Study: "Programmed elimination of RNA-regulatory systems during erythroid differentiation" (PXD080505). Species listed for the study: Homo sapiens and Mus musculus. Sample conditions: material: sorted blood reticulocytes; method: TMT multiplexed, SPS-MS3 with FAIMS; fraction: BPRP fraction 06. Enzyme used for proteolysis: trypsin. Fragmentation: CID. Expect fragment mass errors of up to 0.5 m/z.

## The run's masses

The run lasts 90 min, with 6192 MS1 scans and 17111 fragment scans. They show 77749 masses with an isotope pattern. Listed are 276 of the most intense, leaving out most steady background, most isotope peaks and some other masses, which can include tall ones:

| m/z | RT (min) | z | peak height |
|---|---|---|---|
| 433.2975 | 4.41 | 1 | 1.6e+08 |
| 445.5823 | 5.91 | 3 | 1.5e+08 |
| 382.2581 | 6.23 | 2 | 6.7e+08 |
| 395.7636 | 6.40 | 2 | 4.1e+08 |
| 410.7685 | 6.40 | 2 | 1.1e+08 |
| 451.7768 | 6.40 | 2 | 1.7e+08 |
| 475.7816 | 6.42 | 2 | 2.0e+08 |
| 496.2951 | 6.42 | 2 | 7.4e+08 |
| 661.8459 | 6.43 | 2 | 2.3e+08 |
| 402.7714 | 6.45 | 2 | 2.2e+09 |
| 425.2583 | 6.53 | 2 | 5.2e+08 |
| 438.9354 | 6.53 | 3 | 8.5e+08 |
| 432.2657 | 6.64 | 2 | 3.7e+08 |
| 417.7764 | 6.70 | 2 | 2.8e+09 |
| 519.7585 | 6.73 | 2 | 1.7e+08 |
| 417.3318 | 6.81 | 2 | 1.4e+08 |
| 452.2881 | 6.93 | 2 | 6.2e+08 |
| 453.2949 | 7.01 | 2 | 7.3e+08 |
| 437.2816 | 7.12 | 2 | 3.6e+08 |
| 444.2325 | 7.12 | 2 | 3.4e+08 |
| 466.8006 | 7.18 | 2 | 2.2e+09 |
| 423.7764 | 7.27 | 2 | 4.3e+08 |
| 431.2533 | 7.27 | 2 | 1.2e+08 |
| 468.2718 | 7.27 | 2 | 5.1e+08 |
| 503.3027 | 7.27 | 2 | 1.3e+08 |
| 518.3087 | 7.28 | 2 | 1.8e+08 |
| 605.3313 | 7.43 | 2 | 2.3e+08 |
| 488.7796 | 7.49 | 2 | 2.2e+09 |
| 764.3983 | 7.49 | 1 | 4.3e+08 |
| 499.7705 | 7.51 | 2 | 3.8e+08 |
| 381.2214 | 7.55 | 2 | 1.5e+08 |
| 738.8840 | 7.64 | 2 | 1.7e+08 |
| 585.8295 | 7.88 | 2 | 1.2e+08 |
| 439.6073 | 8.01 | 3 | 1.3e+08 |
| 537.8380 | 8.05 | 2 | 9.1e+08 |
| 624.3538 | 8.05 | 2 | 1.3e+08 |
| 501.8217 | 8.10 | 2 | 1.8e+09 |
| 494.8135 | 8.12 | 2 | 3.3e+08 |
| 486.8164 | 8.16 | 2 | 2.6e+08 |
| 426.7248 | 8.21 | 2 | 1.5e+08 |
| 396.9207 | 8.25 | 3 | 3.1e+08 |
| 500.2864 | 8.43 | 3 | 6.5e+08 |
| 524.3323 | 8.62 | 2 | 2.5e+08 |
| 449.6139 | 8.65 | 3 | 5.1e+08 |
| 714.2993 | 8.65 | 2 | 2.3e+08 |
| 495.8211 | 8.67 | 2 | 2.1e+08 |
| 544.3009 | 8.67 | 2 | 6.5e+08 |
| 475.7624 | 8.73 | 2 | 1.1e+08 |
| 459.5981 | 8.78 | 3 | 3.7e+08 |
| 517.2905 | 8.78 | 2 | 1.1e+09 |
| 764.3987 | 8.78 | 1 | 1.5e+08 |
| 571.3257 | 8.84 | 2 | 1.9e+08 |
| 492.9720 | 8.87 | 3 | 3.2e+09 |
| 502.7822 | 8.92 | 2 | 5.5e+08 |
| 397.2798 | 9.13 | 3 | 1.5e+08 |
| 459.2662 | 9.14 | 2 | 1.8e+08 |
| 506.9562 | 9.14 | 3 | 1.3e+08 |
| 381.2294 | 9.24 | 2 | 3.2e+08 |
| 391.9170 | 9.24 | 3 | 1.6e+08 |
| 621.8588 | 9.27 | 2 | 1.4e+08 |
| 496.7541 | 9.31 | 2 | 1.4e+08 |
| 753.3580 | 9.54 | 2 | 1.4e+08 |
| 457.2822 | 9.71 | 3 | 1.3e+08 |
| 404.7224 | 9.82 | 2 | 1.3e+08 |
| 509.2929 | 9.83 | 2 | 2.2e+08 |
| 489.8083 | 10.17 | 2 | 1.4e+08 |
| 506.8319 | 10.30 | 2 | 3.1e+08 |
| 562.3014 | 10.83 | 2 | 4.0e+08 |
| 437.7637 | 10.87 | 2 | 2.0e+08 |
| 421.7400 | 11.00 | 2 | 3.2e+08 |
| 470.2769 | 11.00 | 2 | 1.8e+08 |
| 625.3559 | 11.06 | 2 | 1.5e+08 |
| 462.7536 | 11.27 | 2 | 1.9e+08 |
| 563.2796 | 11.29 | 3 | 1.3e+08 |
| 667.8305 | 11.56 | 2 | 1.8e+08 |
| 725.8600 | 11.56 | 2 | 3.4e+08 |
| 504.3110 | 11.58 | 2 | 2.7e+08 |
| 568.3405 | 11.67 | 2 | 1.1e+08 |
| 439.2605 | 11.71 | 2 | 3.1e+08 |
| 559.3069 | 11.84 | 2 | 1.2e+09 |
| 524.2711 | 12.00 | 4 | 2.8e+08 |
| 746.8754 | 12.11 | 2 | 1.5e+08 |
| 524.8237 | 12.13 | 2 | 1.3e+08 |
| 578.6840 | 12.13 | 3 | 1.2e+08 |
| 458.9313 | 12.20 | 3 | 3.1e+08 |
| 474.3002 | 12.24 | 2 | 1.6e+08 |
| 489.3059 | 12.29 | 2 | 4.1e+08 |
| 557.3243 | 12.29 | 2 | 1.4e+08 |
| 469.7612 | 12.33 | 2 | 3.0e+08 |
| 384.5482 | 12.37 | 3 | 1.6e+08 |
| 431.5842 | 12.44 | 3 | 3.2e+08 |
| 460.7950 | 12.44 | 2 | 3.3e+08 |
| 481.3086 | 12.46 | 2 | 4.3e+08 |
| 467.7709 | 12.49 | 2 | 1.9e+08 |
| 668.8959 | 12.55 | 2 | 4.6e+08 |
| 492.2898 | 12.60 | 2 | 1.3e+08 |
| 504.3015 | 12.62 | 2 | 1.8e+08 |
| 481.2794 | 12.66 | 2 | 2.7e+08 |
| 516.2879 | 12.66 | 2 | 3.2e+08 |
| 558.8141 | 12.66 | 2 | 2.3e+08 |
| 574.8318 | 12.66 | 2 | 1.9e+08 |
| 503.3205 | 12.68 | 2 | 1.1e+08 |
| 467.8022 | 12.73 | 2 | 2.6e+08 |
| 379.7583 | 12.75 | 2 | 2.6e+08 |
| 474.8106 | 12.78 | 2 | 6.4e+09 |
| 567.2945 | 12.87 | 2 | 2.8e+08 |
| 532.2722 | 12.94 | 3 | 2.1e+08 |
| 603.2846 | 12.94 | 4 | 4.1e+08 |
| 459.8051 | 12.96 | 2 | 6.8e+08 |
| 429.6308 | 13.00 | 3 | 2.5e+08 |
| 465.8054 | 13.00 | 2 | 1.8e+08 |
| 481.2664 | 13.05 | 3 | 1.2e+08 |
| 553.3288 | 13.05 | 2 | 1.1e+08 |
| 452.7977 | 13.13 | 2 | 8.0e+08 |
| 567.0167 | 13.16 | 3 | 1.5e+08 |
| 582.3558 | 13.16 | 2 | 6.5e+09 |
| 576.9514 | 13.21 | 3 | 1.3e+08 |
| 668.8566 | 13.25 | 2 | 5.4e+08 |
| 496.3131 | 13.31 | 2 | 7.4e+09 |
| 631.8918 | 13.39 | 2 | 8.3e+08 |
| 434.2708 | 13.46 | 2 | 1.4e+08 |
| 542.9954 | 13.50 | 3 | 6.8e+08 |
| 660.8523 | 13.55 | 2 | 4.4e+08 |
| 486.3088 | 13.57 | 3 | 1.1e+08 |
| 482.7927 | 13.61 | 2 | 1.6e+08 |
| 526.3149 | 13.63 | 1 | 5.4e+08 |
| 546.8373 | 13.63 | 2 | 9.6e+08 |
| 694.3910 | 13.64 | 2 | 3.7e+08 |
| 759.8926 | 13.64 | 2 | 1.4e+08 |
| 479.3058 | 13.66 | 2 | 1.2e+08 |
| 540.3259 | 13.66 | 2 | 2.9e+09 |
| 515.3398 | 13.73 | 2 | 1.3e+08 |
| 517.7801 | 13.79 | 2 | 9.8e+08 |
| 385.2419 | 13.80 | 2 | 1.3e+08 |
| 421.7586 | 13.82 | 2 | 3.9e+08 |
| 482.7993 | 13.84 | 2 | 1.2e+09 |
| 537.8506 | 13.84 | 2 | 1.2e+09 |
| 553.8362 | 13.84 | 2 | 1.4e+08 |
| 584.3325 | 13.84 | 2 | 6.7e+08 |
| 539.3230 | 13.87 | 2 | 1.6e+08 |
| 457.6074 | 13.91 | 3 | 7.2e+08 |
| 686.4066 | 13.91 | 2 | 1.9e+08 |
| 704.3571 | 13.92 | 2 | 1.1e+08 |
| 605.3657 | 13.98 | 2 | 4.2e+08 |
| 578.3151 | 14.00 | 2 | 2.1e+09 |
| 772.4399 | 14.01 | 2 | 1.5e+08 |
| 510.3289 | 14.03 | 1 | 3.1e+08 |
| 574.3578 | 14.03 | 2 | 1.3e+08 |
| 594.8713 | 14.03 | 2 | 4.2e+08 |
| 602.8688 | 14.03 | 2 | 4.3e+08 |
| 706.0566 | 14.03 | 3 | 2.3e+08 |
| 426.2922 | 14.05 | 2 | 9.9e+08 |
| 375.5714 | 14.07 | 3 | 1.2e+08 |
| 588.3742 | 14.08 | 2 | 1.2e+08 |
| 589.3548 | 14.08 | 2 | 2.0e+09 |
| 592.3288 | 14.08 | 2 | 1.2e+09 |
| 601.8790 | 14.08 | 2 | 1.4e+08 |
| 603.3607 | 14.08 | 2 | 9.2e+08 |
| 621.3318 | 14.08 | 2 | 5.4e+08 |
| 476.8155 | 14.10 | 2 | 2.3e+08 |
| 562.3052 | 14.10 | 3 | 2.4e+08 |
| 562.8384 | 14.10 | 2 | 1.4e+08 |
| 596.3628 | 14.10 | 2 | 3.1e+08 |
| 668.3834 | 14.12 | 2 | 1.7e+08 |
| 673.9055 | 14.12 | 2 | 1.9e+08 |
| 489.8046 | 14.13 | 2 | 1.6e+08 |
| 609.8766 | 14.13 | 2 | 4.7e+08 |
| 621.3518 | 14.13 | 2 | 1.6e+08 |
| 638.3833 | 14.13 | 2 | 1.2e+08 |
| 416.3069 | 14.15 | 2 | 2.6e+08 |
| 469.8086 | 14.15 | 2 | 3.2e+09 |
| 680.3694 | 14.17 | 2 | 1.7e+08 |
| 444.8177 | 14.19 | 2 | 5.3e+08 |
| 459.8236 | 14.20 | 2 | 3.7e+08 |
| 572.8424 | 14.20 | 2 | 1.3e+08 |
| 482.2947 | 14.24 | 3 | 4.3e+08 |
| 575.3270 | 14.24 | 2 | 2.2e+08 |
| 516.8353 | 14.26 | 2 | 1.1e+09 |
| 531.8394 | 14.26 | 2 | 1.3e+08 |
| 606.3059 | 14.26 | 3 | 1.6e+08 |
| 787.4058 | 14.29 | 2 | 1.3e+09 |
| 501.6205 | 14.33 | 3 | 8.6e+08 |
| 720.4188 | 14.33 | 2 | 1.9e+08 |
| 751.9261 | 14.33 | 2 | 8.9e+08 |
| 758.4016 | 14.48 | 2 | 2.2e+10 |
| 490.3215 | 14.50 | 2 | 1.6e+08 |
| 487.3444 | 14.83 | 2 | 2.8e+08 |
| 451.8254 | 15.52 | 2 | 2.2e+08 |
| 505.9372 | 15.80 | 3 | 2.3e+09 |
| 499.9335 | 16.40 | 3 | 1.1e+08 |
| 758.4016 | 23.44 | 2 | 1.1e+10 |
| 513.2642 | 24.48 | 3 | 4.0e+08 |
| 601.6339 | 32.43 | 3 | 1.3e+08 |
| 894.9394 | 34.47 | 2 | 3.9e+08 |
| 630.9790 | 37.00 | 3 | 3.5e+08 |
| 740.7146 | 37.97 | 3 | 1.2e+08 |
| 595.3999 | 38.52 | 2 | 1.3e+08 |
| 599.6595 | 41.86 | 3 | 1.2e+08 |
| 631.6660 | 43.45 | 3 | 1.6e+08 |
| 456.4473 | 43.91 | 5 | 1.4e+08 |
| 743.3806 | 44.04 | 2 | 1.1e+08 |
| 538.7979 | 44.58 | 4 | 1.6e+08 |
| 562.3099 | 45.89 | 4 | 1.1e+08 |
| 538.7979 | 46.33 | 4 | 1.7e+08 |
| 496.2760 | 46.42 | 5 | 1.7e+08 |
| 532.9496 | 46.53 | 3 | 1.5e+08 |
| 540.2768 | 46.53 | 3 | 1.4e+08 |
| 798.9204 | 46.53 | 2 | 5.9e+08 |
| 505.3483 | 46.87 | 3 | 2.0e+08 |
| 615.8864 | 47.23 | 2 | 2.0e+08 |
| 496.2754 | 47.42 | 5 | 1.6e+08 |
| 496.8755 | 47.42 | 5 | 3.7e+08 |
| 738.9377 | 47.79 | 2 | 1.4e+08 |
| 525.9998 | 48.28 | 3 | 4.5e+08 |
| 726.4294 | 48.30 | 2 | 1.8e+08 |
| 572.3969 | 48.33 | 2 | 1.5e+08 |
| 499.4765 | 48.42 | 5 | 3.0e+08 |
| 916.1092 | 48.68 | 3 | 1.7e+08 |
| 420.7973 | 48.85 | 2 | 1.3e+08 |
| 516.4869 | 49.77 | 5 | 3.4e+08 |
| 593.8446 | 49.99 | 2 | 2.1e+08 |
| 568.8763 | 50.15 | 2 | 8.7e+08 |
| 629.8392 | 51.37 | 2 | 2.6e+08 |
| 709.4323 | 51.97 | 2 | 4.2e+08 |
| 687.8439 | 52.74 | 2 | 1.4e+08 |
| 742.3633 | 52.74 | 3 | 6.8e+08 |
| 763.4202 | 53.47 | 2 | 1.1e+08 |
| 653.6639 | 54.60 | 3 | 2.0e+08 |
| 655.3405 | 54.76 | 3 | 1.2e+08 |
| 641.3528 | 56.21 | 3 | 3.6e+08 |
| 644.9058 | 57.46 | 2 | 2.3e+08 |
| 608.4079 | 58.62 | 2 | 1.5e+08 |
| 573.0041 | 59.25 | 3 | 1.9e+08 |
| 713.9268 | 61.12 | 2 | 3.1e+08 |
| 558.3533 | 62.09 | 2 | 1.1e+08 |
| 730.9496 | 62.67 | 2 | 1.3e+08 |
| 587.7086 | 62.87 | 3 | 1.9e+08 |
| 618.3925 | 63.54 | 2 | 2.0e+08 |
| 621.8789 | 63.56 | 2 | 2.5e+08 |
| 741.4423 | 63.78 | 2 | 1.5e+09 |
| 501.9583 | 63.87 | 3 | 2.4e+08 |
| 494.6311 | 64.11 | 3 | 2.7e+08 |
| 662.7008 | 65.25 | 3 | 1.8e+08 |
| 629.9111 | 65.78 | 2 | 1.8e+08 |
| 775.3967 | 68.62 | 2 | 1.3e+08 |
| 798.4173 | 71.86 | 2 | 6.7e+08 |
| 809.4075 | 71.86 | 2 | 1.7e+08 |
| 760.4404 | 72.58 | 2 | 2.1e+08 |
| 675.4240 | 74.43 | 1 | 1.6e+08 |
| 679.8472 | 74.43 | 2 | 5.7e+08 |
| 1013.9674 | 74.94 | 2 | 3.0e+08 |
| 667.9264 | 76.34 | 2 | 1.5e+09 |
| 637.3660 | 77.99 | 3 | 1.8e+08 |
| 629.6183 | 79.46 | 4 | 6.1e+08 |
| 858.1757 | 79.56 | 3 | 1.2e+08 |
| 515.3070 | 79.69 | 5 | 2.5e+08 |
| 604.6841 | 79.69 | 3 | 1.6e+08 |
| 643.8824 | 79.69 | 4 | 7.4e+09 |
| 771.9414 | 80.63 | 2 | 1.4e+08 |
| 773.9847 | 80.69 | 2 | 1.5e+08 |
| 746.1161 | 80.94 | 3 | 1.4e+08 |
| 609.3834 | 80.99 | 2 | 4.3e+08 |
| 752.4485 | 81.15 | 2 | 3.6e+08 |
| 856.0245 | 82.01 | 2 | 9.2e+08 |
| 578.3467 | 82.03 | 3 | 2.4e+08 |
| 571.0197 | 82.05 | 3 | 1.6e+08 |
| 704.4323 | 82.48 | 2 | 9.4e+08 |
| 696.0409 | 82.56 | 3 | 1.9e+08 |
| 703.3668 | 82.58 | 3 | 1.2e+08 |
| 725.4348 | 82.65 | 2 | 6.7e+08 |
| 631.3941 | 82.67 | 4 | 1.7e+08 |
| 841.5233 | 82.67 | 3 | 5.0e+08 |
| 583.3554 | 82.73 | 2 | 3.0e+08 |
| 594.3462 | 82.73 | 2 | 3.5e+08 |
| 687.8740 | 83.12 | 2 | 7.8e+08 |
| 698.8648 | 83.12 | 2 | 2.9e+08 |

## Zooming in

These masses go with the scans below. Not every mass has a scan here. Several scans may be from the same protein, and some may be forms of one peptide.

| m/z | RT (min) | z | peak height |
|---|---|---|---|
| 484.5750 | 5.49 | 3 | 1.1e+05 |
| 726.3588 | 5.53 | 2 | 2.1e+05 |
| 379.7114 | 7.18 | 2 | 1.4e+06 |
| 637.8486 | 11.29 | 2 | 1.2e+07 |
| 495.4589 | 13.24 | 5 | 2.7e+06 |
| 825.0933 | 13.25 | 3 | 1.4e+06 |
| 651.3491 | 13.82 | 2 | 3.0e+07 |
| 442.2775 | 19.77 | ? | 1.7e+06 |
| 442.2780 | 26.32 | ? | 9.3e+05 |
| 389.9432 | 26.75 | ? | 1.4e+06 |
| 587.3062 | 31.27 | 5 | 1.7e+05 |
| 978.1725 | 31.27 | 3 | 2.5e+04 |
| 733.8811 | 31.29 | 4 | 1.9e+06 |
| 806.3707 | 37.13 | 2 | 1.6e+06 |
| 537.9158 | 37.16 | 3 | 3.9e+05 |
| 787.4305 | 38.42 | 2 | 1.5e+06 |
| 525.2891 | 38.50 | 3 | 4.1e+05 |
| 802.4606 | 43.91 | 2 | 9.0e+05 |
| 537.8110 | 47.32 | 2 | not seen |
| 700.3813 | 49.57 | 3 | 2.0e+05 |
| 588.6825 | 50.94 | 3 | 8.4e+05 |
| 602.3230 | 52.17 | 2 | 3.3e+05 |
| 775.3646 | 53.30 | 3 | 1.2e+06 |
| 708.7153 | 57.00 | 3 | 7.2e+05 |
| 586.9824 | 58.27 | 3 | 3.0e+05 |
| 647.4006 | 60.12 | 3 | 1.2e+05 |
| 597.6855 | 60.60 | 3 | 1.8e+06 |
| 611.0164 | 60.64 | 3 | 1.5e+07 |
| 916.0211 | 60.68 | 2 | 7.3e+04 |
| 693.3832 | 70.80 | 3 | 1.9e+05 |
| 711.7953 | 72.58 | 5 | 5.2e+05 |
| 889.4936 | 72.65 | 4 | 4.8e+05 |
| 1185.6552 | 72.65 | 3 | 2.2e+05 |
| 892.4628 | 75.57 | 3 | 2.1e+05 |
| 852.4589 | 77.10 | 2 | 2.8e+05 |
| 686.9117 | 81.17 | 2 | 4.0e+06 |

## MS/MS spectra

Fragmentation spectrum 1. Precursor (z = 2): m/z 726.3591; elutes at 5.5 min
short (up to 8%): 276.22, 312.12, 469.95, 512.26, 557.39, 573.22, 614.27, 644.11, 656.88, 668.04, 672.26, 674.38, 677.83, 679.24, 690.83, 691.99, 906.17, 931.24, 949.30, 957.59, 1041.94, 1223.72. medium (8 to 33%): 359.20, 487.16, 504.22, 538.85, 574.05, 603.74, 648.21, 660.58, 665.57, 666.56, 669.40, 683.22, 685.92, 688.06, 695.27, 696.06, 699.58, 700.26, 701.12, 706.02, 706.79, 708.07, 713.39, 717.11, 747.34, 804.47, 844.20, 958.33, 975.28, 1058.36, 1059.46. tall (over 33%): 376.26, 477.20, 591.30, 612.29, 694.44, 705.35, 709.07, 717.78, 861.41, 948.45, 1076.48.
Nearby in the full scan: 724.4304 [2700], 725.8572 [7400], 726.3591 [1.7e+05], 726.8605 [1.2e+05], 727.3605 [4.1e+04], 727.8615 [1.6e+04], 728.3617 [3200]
Assignments: 359.20 b3-NH3 or y1-NH3; 376.26 y1 or b3; 477.20 y2; 487.16 b4-NH3; 504.22 b4; 538.85 y8 2+; 591.30 y3 or b5; 612.29 y9 2+; 648.21 b6; 669.40 y10 2+; 705.35 y4; 717.78 parent-H2O 2+; 747.34 b7; 804.47 y5; 844.20 b8-NH3; 861.41 y6; 948.45 y7; 949.30 y7 M+1; 958.33 b9-NH3; 975.28 b9; 1058.36 b10-H2O; 1059.46 b10-NH3 or y8-NH3; 1076.48 y8; 1223.72 y9
Best match: NNM(+15.99)QSGVNNTK(+229.16) (confidence 0.99)
Source protein: NADH dehydrogenase [ubiquinone] iron-sulfur protein 4, mitochondrial (Ndufs4, Q9CXZ1)

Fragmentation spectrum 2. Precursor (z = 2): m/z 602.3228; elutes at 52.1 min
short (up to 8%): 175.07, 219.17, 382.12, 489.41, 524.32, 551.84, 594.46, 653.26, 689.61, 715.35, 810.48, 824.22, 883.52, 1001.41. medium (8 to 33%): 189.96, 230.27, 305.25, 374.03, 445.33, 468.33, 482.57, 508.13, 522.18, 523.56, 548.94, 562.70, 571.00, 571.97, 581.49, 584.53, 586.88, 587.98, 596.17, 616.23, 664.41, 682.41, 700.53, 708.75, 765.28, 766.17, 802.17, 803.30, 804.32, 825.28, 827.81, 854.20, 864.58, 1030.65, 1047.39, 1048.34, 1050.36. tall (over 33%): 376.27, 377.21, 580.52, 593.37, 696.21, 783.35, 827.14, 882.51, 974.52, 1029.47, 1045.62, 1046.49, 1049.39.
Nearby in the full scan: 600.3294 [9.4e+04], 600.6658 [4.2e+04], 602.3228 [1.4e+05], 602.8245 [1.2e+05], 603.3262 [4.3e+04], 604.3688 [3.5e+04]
Assignments: 175.07 y1; 305.25 y5 2+ or y2-NH3; 377.21 b1; 508.13 b2; 522.18 y4; 593.37 parent-H2O 2+; 664.41 b4-H2O; 682.41 b4; 696.21 y6; 765.28 b5-H2O; 783.35 b5; 810.48 y7-NH3; 827.14 y7; 882.51 b6; 883.52 b6 M+1; 1001.41 a7; 1029.47 b7; 1030.65 b7 M+1
Best match: (+229.16)-FMSSTVFR (confidence 0.99)
Source protein: Phosphatidylinositol 4-phosphate 5-kinase type-1 gamma (Pip5k1c, O70161)

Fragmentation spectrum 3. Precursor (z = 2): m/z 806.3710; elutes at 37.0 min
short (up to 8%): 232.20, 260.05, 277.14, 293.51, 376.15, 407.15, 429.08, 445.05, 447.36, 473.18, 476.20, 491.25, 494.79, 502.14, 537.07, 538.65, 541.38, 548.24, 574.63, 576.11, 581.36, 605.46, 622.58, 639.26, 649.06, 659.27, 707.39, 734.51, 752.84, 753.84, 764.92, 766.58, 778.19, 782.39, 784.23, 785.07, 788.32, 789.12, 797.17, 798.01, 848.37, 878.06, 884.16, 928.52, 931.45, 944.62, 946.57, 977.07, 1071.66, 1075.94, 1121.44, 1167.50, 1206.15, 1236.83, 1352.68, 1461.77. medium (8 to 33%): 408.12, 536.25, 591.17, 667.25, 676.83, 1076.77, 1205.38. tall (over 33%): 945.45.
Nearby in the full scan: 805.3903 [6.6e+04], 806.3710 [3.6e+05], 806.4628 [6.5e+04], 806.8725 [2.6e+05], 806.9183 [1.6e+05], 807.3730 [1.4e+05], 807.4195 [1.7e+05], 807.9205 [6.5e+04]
Assignments: 232.20 a2; 260.05 b2; 376.15 y1; 407.15 b3; 491.25 y2; 536.25 b4; 537.07 b4 M+1; 605.46 y3; 639.26 a5; 667.25 b5; 676.83 y9 2+; 734.51 y4; 848.37 y5; 928.52 y6-NH3; 945.45 y6; 946.57 y6 M+1; 1076.77 y7; 1121.44 b9; 1205.38 y8; 1352.68 y9
Best match: C(+57.02)VFEMPNENDK(+229.16) (confidence 0.99)
Source protein: Vesicle-associated membrane protein-associated protein A (Vapa, Q9WV55)

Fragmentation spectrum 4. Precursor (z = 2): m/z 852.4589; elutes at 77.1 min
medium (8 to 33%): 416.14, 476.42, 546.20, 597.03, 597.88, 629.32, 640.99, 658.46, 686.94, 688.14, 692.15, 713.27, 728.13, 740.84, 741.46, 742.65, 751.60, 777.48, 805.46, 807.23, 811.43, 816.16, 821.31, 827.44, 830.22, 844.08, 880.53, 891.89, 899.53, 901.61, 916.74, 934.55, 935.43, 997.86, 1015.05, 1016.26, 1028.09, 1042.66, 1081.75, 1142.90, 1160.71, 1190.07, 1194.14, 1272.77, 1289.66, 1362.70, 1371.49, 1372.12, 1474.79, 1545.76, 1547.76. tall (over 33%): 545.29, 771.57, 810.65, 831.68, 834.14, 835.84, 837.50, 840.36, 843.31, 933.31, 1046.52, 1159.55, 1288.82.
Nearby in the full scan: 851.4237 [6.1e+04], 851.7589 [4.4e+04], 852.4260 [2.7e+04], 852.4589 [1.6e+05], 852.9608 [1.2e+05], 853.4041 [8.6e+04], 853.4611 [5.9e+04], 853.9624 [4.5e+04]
Assignments: 416.14 b1; 545.29 b2; 658.46 b3; 771.57 b4; 805.46 y7; 843.31 parent-H2O 2+; 899.53 b5; 933.31 y8; 1046.52 y9; 1159.55 y10; 1160.71 y10 M+1; 1272.77 b8; 1288.82 y11; 1289.66 y11 M+1
Best match: (+229.16)-WELLQQMNVGTR (confidence 0.99)
Source protein: Keratin, type II cytoskeletal 2 epidermal (KRT2, P35908, Homo sapiens) (or a close relative), a common contaminant

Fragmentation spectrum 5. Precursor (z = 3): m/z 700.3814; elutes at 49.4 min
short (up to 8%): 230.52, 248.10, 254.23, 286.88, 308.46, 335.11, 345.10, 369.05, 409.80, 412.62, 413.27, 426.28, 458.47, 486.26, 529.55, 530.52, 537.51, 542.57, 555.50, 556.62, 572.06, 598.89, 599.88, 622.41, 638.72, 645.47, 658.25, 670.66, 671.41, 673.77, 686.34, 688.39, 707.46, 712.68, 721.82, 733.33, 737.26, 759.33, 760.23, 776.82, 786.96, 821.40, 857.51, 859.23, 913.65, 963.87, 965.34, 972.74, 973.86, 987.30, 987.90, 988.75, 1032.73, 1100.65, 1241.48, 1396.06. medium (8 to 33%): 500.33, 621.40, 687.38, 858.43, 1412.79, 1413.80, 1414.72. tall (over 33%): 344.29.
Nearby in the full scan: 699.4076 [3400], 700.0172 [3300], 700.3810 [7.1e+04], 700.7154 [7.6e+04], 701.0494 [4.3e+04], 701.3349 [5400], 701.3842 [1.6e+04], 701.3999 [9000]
Assignments: 286.88 b3 2+; 344.29 b4 2+; 458.47 y4; 500.33 b8 2+; 621.40 b10 2+; 687.38 b4; 688.39 b4 M+1; 759.33 y7; 821.40 b14 2+; 858.43 y8; 859.23 y8 M+1; 913.65 b16 2+; 1100.65 y10; 1241.48 b10; 1412.79 y14; 1413.80 y14 M+1
Best match: (+229.16)-REGDPGGTLEVTEAALVR (confidence 0.99)
Source protein: Gamma-tubulin complex component 3 (Tubgcp3, P58854)

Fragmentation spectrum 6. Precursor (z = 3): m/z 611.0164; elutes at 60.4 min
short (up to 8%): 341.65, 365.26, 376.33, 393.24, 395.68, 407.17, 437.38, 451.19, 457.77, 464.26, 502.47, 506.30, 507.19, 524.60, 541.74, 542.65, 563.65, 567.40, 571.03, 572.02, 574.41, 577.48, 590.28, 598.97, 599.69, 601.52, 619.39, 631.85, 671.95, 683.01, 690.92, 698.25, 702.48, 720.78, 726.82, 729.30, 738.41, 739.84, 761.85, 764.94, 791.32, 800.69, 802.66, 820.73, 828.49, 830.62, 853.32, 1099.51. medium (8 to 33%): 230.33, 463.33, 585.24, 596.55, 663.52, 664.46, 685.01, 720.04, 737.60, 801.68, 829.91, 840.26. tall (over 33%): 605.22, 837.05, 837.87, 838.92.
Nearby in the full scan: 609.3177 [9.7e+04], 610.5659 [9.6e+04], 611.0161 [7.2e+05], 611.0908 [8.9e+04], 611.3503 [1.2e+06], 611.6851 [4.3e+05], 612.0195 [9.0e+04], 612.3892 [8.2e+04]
Assignments: 365.26 a1; 376.33 y1; 393.24 b1; 457.77 y6 2+; 463.33 y2; 464.26 y2 M+1; 506.30 b2; 605.22 parent-H2O 3+; 619.39 b3; 663.52 y10 2+; 685.01 b10 2+; 720.04 y11 2+; 828.49 b5-H2O; 1099.51 y8
Best match: (+229.16)-YLILNATQAESK(+229.16) with a sodium ion in place of a proton (+21.982 Da) (unlocalised) (confidence 0.90)
Source protein: 14-3-3 protein beta/alpha (Ywhab, Q9CQV8)

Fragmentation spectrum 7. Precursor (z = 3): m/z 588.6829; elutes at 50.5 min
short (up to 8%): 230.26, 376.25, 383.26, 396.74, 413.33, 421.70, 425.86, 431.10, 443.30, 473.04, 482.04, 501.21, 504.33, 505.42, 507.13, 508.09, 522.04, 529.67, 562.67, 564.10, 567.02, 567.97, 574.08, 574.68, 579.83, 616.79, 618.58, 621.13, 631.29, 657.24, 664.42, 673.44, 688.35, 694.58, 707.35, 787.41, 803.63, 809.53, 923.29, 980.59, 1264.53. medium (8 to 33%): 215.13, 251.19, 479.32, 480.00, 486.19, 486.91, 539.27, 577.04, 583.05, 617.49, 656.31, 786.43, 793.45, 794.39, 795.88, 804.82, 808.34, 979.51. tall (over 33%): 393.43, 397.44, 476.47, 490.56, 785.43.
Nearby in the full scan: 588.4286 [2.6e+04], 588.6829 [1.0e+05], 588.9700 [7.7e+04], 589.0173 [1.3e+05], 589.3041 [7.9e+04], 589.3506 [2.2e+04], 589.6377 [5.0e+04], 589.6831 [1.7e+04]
Assignments: 376.25 y1; 393.43 y5 2+; 397.44 b5 2+; 486.19 y6 2+ or y2-H2O; 490.56 b6 2+; 504.33 y2; 505.42 y2 M+1; 539.27 b7 2+; 583.05 parent-H2O 3+; 617.49 y3; 618.58 y3 M+1; 656.31 b4; 657.24 b4 M+1; 688.35 y4; 785.43 y5; 786.43 y5 M+1; 793.45 b5; 794.39 b5 M+1; 979.51 b6; 980.59 b6 M+1
Best match: (+229.16)-NALQHWPALQK(+229.16) (confidence 0.99)
Source protein: Bifunctional peptidase and (3S)-lysyl hydroxylase Jmjd7 (Jmjd7, P0C872) (or a close relative)

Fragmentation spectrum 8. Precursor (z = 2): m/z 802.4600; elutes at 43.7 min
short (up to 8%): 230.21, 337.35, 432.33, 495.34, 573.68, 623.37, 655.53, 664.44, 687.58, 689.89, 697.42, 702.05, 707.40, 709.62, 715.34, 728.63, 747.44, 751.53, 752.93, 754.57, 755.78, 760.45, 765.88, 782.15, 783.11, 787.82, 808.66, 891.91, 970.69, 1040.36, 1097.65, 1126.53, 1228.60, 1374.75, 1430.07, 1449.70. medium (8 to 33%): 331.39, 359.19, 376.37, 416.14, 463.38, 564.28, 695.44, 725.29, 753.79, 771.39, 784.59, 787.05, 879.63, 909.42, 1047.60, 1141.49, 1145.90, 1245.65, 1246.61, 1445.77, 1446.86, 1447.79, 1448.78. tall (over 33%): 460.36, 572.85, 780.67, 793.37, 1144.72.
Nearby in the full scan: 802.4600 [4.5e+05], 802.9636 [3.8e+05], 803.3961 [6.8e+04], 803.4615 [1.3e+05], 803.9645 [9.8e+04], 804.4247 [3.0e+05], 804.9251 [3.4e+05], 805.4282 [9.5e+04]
Assignments: 331.39 a1; 359.19 b1; 376.37 y1; 432.33 a2; 460.36 b2; 463.38 y2; 564.28 y3; 572.85 y9 2+; 623.37 y10 2+; 695.44 y4; 697.42 a5; 707.40 b5-H2O; 725.29 b5; 793.37 parent-H2O 2+; 808.66 y5; 879.63 y6; 909.42 b7; 1047.60 y8; 1126.53 y9-H2O; 1141.49 b9; 1144.72 y9; 1145.90 y9 M+1; 1245.65 y10; 1246.61 y10 M+1
Best match: (+229.16)-ETPPAALMTSK(+229.16) (confidence 0.99)
Source protein: Protein PRRC2A (Prrc2a, Q7TSC1)

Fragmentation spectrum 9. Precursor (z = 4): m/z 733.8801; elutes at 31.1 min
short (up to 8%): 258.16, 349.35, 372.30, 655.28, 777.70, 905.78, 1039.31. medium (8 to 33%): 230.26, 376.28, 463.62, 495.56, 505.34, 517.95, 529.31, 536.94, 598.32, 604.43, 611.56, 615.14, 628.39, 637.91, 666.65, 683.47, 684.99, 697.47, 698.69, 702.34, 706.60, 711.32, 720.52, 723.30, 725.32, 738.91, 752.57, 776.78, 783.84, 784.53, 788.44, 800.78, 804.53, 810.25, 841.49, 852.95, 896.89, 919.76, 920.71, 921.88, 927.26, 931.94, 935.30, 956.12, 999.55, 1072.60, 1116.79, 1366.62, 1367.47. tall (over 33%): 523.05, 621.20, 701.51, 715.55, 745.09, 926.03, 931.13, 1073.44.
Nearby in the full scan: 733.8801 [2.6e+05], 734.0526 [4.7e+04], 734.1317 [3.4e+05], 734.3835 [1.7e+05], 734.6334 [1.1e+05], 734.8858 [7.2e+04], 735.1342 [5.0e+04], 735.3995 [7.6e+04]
Assignments: 376.28 y1; 505.34 y2; 523.05 y9 3+; 529.31 b3; 536.94 y7 2+; 604.43 y3; 621.20 b12 3+; 628.39 b4; 637.91 y12 3+; 683.47 y4-H2O; 701.51 y4; 702.34 y4 M+1; 715.55 y8 2+; 745.09 b15 3+; 752.57 b11 2+; 783.84 y9 2+; 788.44 b5; 810.25 b17 3+; 841.49 y10 2+; 905.78 y11 2+; 931.13 b12 2+; 956.12 y12 2+; 999.55 y13 2+; 1072.60 y7; 1073.44 y14 2+; 1116.79 b15 2+; 1366.62 b10; 1367.47 b10 M+1
Best match: (+229.16)-NGQVC(+57.02)FSTQDHK(+229.16)PC(+57.02)NPVEK(+229.16) (confidence 0.99)
Source protein: Protein phosphatase 1B (Ppm1b, P36993)

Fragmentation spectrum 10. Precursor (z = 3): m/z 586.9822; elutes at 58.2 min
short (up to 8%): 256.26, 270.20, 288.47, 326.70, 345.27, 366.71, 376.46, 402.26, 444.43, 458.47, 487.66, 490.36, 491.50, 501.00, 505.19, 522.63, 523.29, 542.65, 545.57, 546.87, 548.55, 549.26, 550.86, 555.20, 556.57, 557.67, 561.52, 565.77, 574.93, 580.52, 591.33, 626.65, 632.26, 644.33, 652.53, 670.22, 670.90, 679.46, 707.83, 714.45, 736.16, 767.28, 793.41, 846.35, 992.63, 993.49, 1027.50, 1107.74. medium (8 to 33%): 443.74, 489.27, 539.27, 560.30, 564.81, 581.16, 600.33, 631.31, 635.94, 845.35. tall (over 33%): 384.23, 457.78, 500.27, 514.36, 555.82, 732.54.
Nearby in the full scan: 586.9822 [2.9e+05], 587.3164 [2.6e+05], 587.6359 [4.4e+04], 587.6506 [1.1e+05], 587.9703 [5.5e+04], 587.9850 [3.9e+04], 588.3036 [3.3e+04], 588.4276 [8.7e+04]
Assignments: 326.70 b4 2+; 345.27 b1; 366.71 y7 2+; 457.78 b6 2+; 489.27 y4; 490.36 y4 M+1; 514.36 b7 2+; 539.27 b3; 555.82 b8-H2O 2+; 560.30 y5; 564.81 b8 2+; 581.16 parent-H2O 3+; 600.33 b9 2+; 631.31 y6; 632.26 y6 M+1; 635.94 b10 2+; 732.54 y7; 845.35 y8; 846.35 y8 M+1; 992.63 y9; 993.49 y9 M+1; 1027.50 b7
Best match: (+229.16)-N(+0.98)GHIDFITAASNLR (confidence 0.99)
Source protein: Ubiquitin-like modifier-activating enzyme 6 (Uba6, Q8C7R4)

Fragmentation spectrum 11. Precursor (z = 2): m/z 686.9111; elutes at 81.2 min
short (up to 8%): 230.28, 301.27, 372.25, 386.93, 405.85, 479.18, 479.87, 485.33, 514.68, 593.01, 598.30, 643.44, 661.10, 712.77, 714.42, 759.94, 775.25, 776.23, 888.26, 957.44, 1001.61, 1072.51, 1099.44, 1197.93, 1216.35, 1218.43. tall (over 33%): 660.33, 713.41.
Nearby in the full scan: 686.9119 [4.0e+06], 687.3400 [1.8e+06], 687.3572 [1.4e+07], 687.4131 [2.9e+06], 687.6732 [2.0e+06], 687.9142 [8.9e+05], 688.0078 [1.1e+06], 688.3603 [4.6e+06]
Assignments: 301.27 b1; 372.25 b2; 485.33 b3; 598.30 b4; 660.33 y6; 713.41 b5; 714.42 b5 M+1; 888.26 y8; 957.44 b7; 1072.51 y10
Best match: (+229.16)-AALLDPFAAVR (confidence 0.99)
Source protein: Dynein axonemal assembly factor 5 (Dnaaf5, B9EJR8)

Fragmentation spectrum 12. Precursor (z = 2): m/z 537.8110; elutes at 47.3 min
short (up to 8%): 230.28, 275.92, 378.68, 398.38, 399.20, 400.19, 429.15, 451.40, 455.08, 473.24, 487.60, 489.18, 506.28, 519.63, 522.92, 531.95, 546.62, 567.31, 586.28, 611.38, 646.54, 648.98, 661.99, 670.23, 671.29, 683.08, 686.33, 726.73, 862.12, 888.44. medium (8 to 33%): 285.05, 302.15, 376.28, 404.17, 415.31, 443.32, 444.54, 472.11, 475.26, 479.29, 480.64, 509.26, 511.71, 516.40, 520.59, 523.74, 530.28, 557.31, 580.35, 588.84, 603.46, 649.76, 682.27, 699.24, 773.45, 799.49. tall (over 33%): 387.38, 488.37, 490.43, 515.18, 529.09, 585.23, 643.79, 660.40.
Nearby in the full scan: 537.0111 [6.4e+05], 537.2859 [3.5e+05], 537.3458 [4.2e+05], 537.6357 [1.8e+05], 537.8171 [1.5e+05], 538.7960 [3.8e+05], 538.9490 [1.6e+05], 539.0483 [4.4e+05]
Assignments: 302.15 b2; 376.28 y1; 387.38 y5 2+ or a3; 415.31 b3; 472.11 b4; 490.43 y2; 529.09 parent-H2O 2+; 557.31 a5; 567.31 b5-H2O; 585.23 b5; 603.46 y3; 660.40 y4; 682.27 b6-NH3; 683.08 b6-NH3 M+1; 699.24 b6; 773.45 y5; 888.44 y6
Best match: WDLGLNK(+229.16) (confidence 0.99)
Source protein: Regulator of nonsense transcripts 1 (Upf1, Q9EPU0)

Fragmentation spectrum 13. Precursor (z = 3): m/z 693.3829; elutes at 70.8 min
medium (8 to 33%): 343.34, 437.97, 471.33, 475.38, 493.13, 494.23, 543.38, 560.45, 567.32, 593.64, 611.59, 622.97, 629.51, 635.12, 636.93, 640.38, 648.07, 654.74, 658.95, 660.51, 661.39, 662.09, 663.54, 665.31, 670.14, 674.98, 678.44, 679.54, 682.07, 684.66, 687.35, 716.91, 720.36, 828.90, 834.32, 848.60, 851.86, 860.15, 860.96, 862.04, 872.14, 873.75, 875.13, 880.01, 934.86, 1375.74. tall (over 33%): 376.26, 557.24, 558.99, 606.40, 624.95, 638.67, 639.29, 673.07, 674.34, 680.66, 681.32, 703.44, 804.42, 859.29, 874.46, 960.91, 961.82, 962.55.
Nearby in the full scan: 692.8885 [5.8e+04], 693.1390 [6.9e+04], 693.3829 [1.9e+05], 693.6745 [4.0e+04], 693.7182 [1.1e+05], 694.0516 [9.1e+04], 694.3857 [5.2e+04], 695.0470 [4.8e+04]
Assignments: 343.34 b1; 376.26 y1; 471.33 b2; 475.38 y2; 557.24 b8 2+; 558.99 y7 2+; 606.40 y3; 638.67 b9 2+; 687.35 parent-H2O 3+; 703.44 y4; 720.36 y10 2+; 804.42 y12 2+; 851.86 b13 2+; 962.55 b7; 1375.74 b10
Best match: (+229.16)-IQPAPPEEYVPMVK(+229.16) + a sodium ion in place of a proton (+21.982 Da) (site open) (confidence 0.90)
Source protein: Focal adhesion kinase 1 (Ptk2, P34152)

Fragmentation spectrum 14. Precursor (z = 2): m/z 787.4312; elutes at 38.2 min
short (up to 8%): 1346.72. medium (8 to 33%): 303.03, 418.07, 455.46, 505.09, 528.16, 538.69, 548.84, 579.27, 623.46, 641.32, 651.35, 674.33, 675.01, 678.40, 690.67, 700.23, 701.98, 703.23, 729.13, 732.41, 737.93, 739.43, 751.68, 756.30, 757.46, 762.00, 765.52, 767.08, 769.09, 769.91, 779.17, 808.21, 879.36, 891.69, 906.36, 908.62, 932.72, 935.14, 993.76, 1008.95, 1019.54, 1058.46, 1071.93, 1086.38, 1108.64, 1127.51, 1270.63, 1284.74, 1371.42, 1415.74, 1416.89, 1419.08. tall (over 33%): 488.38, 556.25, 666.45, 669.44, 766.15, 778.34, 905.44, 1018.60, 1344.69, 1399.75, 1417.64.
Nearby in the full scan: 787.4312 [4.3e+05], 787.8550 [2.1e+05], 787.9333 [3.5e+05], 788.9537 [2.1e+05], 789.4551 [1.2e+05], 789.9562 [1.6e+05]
Assignments: 418.07 y3; 455.46 b2; 528.16 a3; 556.25 b3; 641.32 a4; 651.35 b4-H2O; 669.44 b4; 778.34 parent-H2O 2+; 808.21 y6; 879.36 b6; 905.44 y7; 906.36 y7 M+1; 993.76 b7; 1018.60 y8; 1019.54 y8 M+1; 1284.74 b9; 1399.75 b10
Best match: (+229.16)-PQTLPLNYQDR (confidence 0.99)
Source protein: Gamma-tubulin complex component 3 (Tubgcp3, P58854)

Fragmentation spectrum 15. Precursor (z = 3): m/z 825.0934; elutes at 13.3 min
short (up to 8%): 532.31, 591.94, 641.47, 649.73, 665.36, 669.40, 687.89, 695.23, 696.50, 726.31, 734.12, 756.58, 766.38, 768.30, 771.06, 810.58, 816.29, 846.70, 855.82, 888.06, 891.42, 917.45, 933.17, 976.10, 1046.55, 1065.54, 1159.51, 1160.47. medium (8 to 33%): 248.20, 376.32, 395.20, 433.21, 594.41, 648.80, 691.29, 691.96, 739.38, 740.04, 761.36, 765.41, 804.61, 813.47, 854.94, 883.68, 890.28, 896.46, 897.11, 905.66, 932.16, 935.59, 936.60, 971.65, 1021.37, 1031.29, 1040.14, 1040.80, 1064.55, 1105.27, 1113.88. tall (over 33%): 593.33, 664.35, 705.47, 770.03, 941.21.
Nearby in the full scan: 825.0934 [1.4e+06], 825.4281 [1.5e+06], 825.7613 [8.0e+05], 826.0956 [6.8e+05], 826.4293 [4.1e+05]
Assignments: 376.32 y1; 395.20 b9 3+; 433.21 y2; 591.94 b9 2+; 593.33 y3; 594.41 y3 M+1; 648.80 b10 2+; 664.35 y4; 665.36 y4 M+1; 705.47 b11 2+; 765.41 y5; 770.03 b12 2+; 854.94 b14 2+; 896.46 a6 or b15-H2O 2+; 905.66 b15 2+; 917.45 y7-H2O; 932.16 b16-H2O 2+; 935.59 y7; 936.60 y7 M+1; 941.21 b16 2+; 1021.37 b17 2+; 1046.55 y8-H2O; 1064.55 y8; 1065.54 y8 M+1
Best match: (+229.16)-TGVHHYSGNNIELGTAC(+57.02)GK(+229.16) (confidence 0.99)
Source protein: Large ribosomal subunit protein eL30 (Rpl30, P62889)

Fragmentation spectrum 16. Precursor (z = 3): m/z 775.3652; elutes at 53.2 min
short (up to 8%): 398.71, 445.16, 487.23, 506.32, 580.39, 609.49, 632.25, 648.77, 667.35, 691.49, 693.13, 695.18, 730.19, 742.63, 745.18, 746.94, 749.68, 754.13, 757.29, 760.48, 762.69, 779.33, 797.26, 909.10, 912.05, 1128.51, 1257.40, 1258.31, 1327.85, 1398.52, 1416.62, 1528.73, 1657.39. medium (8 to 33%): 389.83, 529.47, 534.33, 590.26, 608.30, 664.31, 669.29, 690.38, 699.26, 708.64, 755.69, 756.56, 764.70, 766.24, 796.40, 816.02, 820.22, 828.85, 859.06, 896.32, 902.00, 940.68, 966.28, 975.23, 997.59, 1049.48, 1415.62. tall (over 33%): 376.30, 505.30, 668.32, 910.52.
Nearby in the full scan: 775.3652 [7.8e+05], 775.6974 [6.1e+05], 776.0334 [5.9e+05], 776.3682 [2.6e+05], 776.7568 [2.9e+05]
Assignments: 376.30 y1; 398.71 y4 2+; 445.16 b4; 487.23 y2-H2O; 505.30 y2; 506.32 y2 M+1; 534.33 y7 2+; 590.26 b5-H2O; 608.30 b5; 609.49 b5 M+1; 667.35 a6; 668.32 y3; 669.29 y3 M+1; 695.18 b6; 699.26 b13-H2O 2+; 708.64 b13 2+; 764.70 b14 2+; 796.40 y4; 797.26 y4 M+1; 828.85 b15 2+; 859.06 y13 2+; 896.32 b8; 910.52 b16 2+; 940.68 y14 2+; 975.23 b17 2+; 1128.51 b10; 1257.40 b11; 1258.31 b11 M+1; 1398.52 b13-NH3; 1415.62 b13; 1416.62 b13 M+1; 1528.73 b14
Best match: DTLDYSSNTMESALQYEK(+229.16) (confidence 0.99)
Source protein: Cysteine--tRNA ligase, cytoplasmic (Cars1, Q9ER72)

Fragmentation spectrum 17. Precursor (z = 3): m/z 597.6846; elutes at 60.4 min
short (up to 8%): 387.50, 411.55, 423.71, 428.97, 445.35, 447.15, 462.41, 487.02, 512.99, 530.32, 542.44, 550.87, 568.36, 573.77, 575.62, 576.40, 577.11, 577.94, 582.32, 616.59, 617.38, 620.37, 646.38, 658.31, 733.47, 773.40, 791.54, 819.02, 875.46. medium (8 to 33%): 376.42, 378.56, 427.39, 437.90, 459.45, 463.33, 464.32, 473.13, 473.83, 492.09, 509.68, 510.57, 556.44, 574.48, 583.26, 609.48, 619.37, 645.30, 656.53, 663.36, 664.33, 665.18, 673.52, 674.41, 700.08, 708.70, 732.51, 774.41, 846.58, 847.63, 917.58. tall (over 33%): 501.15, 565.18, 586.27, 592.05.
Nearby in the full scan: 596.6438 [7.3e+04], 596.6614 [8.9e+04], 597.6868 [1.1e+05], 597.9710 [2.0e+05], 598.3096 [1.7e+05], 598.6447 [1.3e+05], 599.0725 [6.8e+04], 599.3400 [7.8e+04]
Assignments: nothing assigned
Best match: not identified

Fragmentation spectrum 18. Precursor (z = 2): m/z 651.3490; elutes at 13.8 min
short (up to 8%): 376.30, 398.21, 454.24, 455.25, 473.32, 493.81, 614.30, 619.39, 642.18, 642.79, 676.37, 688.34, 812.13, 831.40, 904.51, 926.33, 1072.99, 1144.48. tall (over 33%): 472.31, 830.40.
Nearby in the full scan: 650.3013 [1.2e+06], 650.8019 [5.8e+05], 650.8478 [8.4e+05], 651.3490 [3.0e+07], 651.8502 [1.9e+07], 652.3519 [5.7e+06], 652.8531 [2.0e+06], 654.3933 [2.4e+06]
Assignments: 398.21 b2; 454.24 y4-H2O; 455.25 y4-NH3; 472.31 y4; 473.32 y4 M+1; 614.30 b4; 688.34 y6; 830.40 b6; 831.40 b6 M+1
Best match: (+229.16)-PASETDPLSR (confidence 0.85)
Source protein: E3 ubiquitin-protein ligase RNF114 (Rnf114, Q9ET26)

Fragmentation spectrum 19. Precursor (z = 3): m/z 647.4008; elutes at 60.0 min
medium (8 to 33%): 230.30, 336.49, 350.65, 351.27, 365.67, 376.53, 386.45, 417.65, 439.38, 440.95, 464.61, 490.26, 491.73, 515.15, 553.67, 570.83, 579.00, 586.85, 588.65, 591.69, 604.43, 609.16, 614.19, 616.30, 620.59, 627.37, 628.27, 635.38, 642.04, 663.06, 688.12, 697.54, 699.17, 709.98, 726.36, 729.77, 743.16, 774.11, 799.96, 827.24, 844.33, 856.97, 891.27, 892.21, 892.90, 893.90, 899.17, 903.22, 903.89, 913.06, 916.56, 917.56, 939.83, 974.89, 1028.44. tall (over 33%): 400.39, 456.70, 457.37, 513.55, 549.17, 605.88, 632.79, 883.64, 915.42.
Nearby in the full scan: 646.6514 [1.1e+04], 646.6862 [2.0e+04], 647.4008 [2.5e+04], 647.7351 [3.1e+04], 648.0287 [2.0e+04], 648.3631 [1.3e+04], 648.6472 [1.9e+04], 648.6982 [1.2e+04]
Assignments: 400.39 b3 2+; 439.38 y4-NH3; 456.70 y4 or b4 2+; 513.55 b5 2+; 515.15 y9 2+; 549.17 b6 2+; 605.88 b7 2+; 616.30 y5; 663.06 b8 2+; 743.16 b9 2+; 827.24 b11 2+; 883.64 b12 2+; 915.42 y8; 916.56 y8 M+1
Best match: (+229.16)-K(+229.16)LVILANNC(+57.02)PALR (confidence 0.99)
Source protein: Large ribosomal subunit protein eL30 (Rpl30, P62889)

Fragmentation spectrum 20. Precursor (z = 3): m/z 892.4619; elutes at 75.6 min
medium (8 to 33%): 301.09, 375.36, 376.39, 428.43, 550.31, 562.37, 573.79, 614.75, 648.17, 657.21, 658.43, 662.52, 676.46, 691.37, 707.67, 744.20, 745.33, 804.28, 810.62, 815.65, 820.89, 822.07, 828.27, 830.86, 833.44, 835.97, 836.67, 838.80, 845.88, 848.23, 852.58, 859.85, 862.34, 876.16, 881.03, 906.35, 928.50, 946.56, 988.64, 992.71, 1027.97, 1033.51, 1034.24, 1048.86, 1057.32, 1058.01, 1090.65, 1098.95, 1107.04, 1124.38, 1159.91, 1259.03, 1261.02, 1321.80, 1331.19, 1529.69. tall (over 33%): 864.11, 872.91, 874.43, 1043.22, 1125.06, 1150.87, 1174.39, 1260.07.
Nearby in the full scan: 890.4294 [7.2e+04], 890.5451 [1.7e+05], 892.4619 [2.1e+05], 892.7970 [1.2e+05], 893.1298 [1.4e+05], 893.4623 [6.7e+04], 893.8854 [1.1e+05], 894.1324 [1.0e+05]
Assignments: 376.39 y1; 428.43 b2; 562.37 y3; 822.07 y13 2+; 833.44 b7; 874.43 b16 2+; 928.50 y6; 1033.51 b9; 1043.22 y19 2+; 1058.01 b19 2+; 1150.87 b21 2+; 1174.39 y21 2+; 1529.69 y12
Best match: (+229.16)-VVYGGGAAEISC(+57.02)ALAVSQEADK(+229.16) with a sodium ion in place of a proton (+21.982 Da) (unlocalised) (confidence 0.90)
Source protein: T-complex protein 1 subunit epsilon (Cct5, P80316)

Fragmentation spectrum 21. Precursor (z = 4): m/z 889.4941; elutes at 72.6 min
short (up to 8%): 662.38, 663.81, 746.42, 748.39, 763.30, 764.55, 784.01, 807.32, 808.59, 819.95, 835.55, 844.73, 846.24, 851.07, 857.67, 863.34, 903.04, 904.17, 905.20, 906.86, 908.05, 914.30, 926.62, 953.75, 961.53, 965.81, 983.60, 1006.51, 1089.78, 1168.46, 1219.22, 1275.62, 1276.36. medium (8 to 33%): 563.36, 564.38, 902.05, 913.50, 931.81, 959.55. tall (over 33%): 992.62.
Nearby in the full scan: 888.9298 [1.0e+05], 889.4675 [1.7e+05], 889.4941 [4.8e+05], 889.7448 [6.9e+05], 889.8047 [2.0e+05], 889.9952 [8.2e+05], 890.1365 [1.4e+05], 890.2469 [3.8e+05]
Assignments: 563.36 y5; 564.38 y5 M+1; 662.38 y6; 784.01 b12 2+; 913.50 b15 2+; 959.55 y19 2+; 1006.51 y10
Best match: (+229.16)-GADGK(+229.16)PPSLTLAASTPGPEETLTAATVPPPPR (confidence 0.90)
Source protein: Protein PRRC2A (Prrc2a, Q7TSC1)

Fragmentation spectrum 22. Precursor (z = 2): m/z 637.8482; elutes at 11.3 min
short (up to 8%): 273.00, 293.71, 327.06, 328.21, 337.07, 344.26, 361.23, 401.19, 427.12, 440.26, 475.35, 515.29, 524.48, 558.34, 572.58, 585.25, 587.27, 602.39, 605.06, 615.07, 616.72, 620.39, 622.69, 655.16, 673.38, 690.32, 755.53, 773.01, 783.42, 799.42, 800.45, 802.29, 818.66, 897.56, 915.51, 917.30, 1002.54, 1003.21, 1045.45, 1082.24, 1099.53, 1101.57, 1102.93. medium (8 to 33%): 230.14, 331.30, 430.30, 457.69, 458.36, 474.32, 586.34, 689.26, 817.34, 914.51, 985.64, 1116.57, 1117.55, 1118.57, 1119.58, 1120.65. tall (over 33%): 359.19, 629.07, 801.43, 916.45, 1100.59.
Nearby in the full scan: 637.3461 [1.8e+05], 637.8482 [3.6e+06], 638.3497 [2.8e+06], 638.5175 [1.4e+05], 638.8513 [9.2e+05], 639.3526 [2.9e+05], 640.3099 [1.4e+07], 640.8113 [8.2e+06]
Assignments: 331.30 a1; 359.19 b1; 361.23 y3; 430.30 a2; 440.26 b2-H2O; 458.36 b2; 474.32 y4; 558.34 a3; 585.25 y5-NH3; 586.34 b3; 587.27 b3 M+1; 602.39 y5; 629.07 parent-H2O 2+; 673.38 b4; 689.26 y6; 690.32 y6 M+1; 783.42 b5-H2O; 799.42 y7-H2O; 801.43 b5; 802.29 b5 M+1; 817.34 y7; 897.56 b6-NH3; 914.51 b6; 915.51 b6 M+1; 916.45 y8; 917.30 y8 M+1; 985.64 b7; 1100.59 b8; 1101.57 b8 M+1
Best match: (+229.16)-EVQSQLADR (confidence 0.99)
Source protein: Protein CIP2A (Cip2a, Q8BWY9)

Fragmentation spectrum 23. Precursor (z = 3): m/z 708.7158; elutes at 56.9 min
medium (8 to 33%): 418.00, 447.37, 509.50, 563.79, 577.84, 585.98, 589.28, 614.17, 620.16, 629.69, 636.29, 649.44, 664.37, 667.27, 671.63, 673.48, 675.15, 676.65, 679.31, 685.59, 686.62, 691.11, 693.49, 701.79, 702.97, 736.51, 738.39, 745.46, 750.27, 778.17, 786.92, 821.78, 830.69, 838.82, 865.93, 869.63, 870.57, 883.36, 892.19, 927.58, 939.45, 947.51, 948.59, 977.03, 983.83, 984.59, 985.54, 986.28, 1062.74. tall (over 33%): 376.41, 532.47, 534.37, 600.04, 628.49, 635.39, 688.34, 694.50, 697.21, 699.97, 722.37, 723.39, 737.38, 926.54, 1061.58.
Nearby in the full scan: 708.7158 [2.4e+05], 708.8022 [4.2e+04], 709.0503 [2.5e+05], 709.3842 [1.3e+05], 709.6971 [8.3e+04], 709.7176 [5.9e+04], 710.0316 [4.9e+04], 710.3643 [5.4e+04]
Assignments: 376.41 y1; 447.37 y2; 532.47 y8 2+; 534.37 y3; 589.28 y9 2+; 600.04 b8 2+; 628.49 b9 2+; 635.39 y4; 636.29 y4 M+1; 694.50 y11 2+; 701.79 b10 2+; 702.97 parent-H2O 3+; 722.37 y5; 723.39 y5 M+1; 736.51 b11-H2O 2+; 737.38 b4; 738.39 b4 M+1; 745.46 b11 2+; 786.92 b12-H2O 2+; 869.63 y6; 870.57 y6 M+1; 926.54 y7; 927.58 y7 M+1; 947.51 b6; 948.59 b6 M+1; 1061.58 b7; 1062.74 b7 M+1
Best match: (+229.16)-MTFQPLNHGFSTSAK(+229.16) (confidence 0.99)
Source protein: Protein CIP2A (Cip2a, Q8BWY9)

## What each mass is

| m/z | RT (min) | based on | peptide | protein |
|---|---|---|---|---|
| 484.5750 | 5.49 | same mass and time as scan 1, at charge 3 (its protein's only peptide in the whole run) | NNM(+15.99)QSGVNNTK(+229.16) | Ndufs4 (rests on one peptide) |
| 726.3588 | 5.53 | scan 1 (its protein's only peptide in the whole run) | NNM(+15.99)QSGVNNTK(+229.16) | Ndufs4 (rests on one peptide) |
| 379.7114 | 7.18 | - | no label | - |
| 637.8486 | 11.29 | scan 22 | (+229.16)-EVQSQLADR | Cip2a |
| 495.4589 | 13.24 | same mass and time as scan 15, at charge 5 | (+229.16)-TGVHHYSGNNIELGTAC(+57.02)GK(+229.16) | Rpl30 |
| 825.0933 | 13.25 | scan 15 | (+229.16)-TGVHHYSGNNIELGTAC(+57.02)GK(+229.16) | Rpl30 |
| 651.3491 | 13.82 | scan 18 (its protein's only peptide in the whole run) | (+229.16)-PASETDPLSR | Rnf114 (rests on one peptide) |
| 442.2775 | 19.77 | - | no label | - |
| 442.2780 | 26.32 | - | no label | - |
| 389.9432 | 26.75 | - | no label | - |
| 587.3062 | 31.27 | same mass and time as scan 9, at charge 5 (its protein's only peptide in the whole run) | (+229.16)-NGQVC(+57.02)FSTQDHK(+229.16)PC(+57.02)NPVEK(+229.16) | Ppm1b (rests on one peptide) |
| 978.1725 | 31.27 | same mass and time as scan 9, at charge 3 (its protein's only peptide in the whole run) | (+229.16)-NGQVC(+57.02)FSTQDHK(+229.16)PC(+57.02)NPVEK(+229.16) | Ppm1b (rests on one peptide) |
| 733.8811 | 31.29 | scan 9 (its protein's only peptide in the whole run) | (+229.16)-NGQVC(+57.02)FSTQDHK(+229.16)PC(+57.02)NPVEK(+229.16) | Ppm1b (rests on one peptide) |
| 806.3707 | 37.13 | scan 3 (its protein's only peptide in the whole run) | C(+57.02)VFEMPNENDK(+229.16) | Vapa (rests on one peptide) |
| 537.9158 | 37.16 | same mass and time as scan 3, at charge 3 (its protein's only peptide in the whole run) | C(+57.02)VFEMPNENDK(+229.16) | Vapa (rests on one peptide) |
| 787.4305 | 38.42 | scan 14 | (+229.16)-PQTLPLNYQDR | Tubgcp3 |
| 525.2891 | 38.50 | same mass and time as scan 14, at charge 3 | (+229.16)-PQTLPLNYQDR | Tubgcp3 |
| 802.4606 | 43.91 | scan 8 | (+229.16)-ETPPAALMTSK(+229.16) | Prrc2a |
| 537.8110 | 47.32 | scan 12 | WDLGLNK(+229.16) | Upf1 |
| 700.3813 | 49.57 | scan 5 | (+229.16)-REGDPGGTLEVTEAALVR | Tubgcp3 |
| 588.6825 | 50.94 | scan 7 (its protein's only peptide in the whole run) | (+229.16)-NALQHWPALQK(+229.16) | Jmjd7 (or a close relative) (rests on one peptide) |
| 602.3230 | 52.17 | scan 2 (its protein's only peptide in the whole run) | (+229.16)-FMSSTVFR | Pip5k1c (rests on one peptide) |
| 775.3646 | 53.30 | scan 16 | DTLDYSSNTMESALQYEK(+229.16) | Cars1 |
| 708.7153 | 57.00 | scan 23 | (+229.16)-MTFQPLNHGFSTSAK(+229.16) | Cip2a |
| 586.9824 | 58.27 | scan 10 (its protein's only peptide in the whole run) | (+229.16)-N(+0.98)GHIDFITAASNLR | Uba6 (rests on one peptide) |
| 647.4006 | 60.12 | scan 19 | (+229.16)-K(+229.16)LVILANNC(+57.02)PALR | Rpl30 |
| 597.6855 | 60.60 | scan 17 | no label | - |
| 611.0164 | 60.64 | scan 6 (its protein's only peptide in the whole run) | (+229.16)-YLILNATQAESK(+229.16) and a sodium ion in place of a proton (+21.982 Da), position not fixed by the fragments | Ywhab (rests on one peptide) |
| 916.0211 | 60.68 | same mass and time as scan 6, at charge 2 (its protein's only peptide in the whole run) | (+229.16)-YLILNATQAESK(+229.16) with a sodium ion in place of a proton (+21.982 Da); the site is not settled | Ywhab (rests on one peptide) |
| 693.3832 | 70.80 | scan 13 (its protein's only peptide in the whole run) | (+229.16)-IQPAPPEEYVPMVK(+229.16) and a sodium ion in place of a proton (+21.982 Da), position not fixed by the fragments | Ptk2 (rests on one peptide) |
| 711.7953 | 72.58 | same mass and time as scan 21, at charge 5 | (+229.16)-GADGK(+229.16)PPSLTLAASTPGPEETLTAATVPPPPR | Prrc2a |
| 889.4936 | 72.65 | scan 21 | (+229.16)-GADGK(+229.16)PPSLTLAASTPGPEETLTAATVPPPPR | Prrc2a |
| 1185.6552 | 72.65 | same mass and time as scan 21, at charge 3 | (+229.16)-GADGK(+229.16)PPSLTLAASTPGPEETLTAATVPPPPR | Prrc2a |
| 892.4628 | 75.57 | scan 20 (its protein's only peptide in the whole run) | (+229.16)-VVYGGGAAEISC(+57.02)ALAVSQEADK(+229.16) and a sodium ion in place of a proton (+21.982 Da), position not fixed by the fragments | Cct5 (rests on one peptide) |
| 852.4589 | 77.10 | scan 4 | (+229.16)-WELLQQMNVGTR | KRT2 of Homo sapiens (or a close relative), a contaminant |
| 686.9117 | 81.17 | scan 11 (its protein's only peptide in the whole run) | (+229.16)-AALLDPFAAVR | Dnaaf5 (rests on one peptide) |

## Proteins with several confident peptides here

- Scans 5 and 14: 2 peptides of Gamma-tubulin complex component 3 (Tubgcp3, P58854). These scans cover residues 136-146 and 233-250 of its 905 residues.
- Scans 8 and 21: 2 peptides of Protein PRRC2A (Prrc2a, Q7TSC1). These scans cover residues 1265-1296 and 1335-1345 of its 2158 residues.
- Scans 15 and 19: 2 peptides of Large ribosomal subunit protein eL30 (Rpl30, P62889). These scans cover residues 44-56 and 69-87 of its 115 residues.
- Scans 22 and 23: 2 peptides of Protein CIP2A (Cip2a, Q8BWY9). These scans cover residues 569-583 and 791-799 of its 907 residues.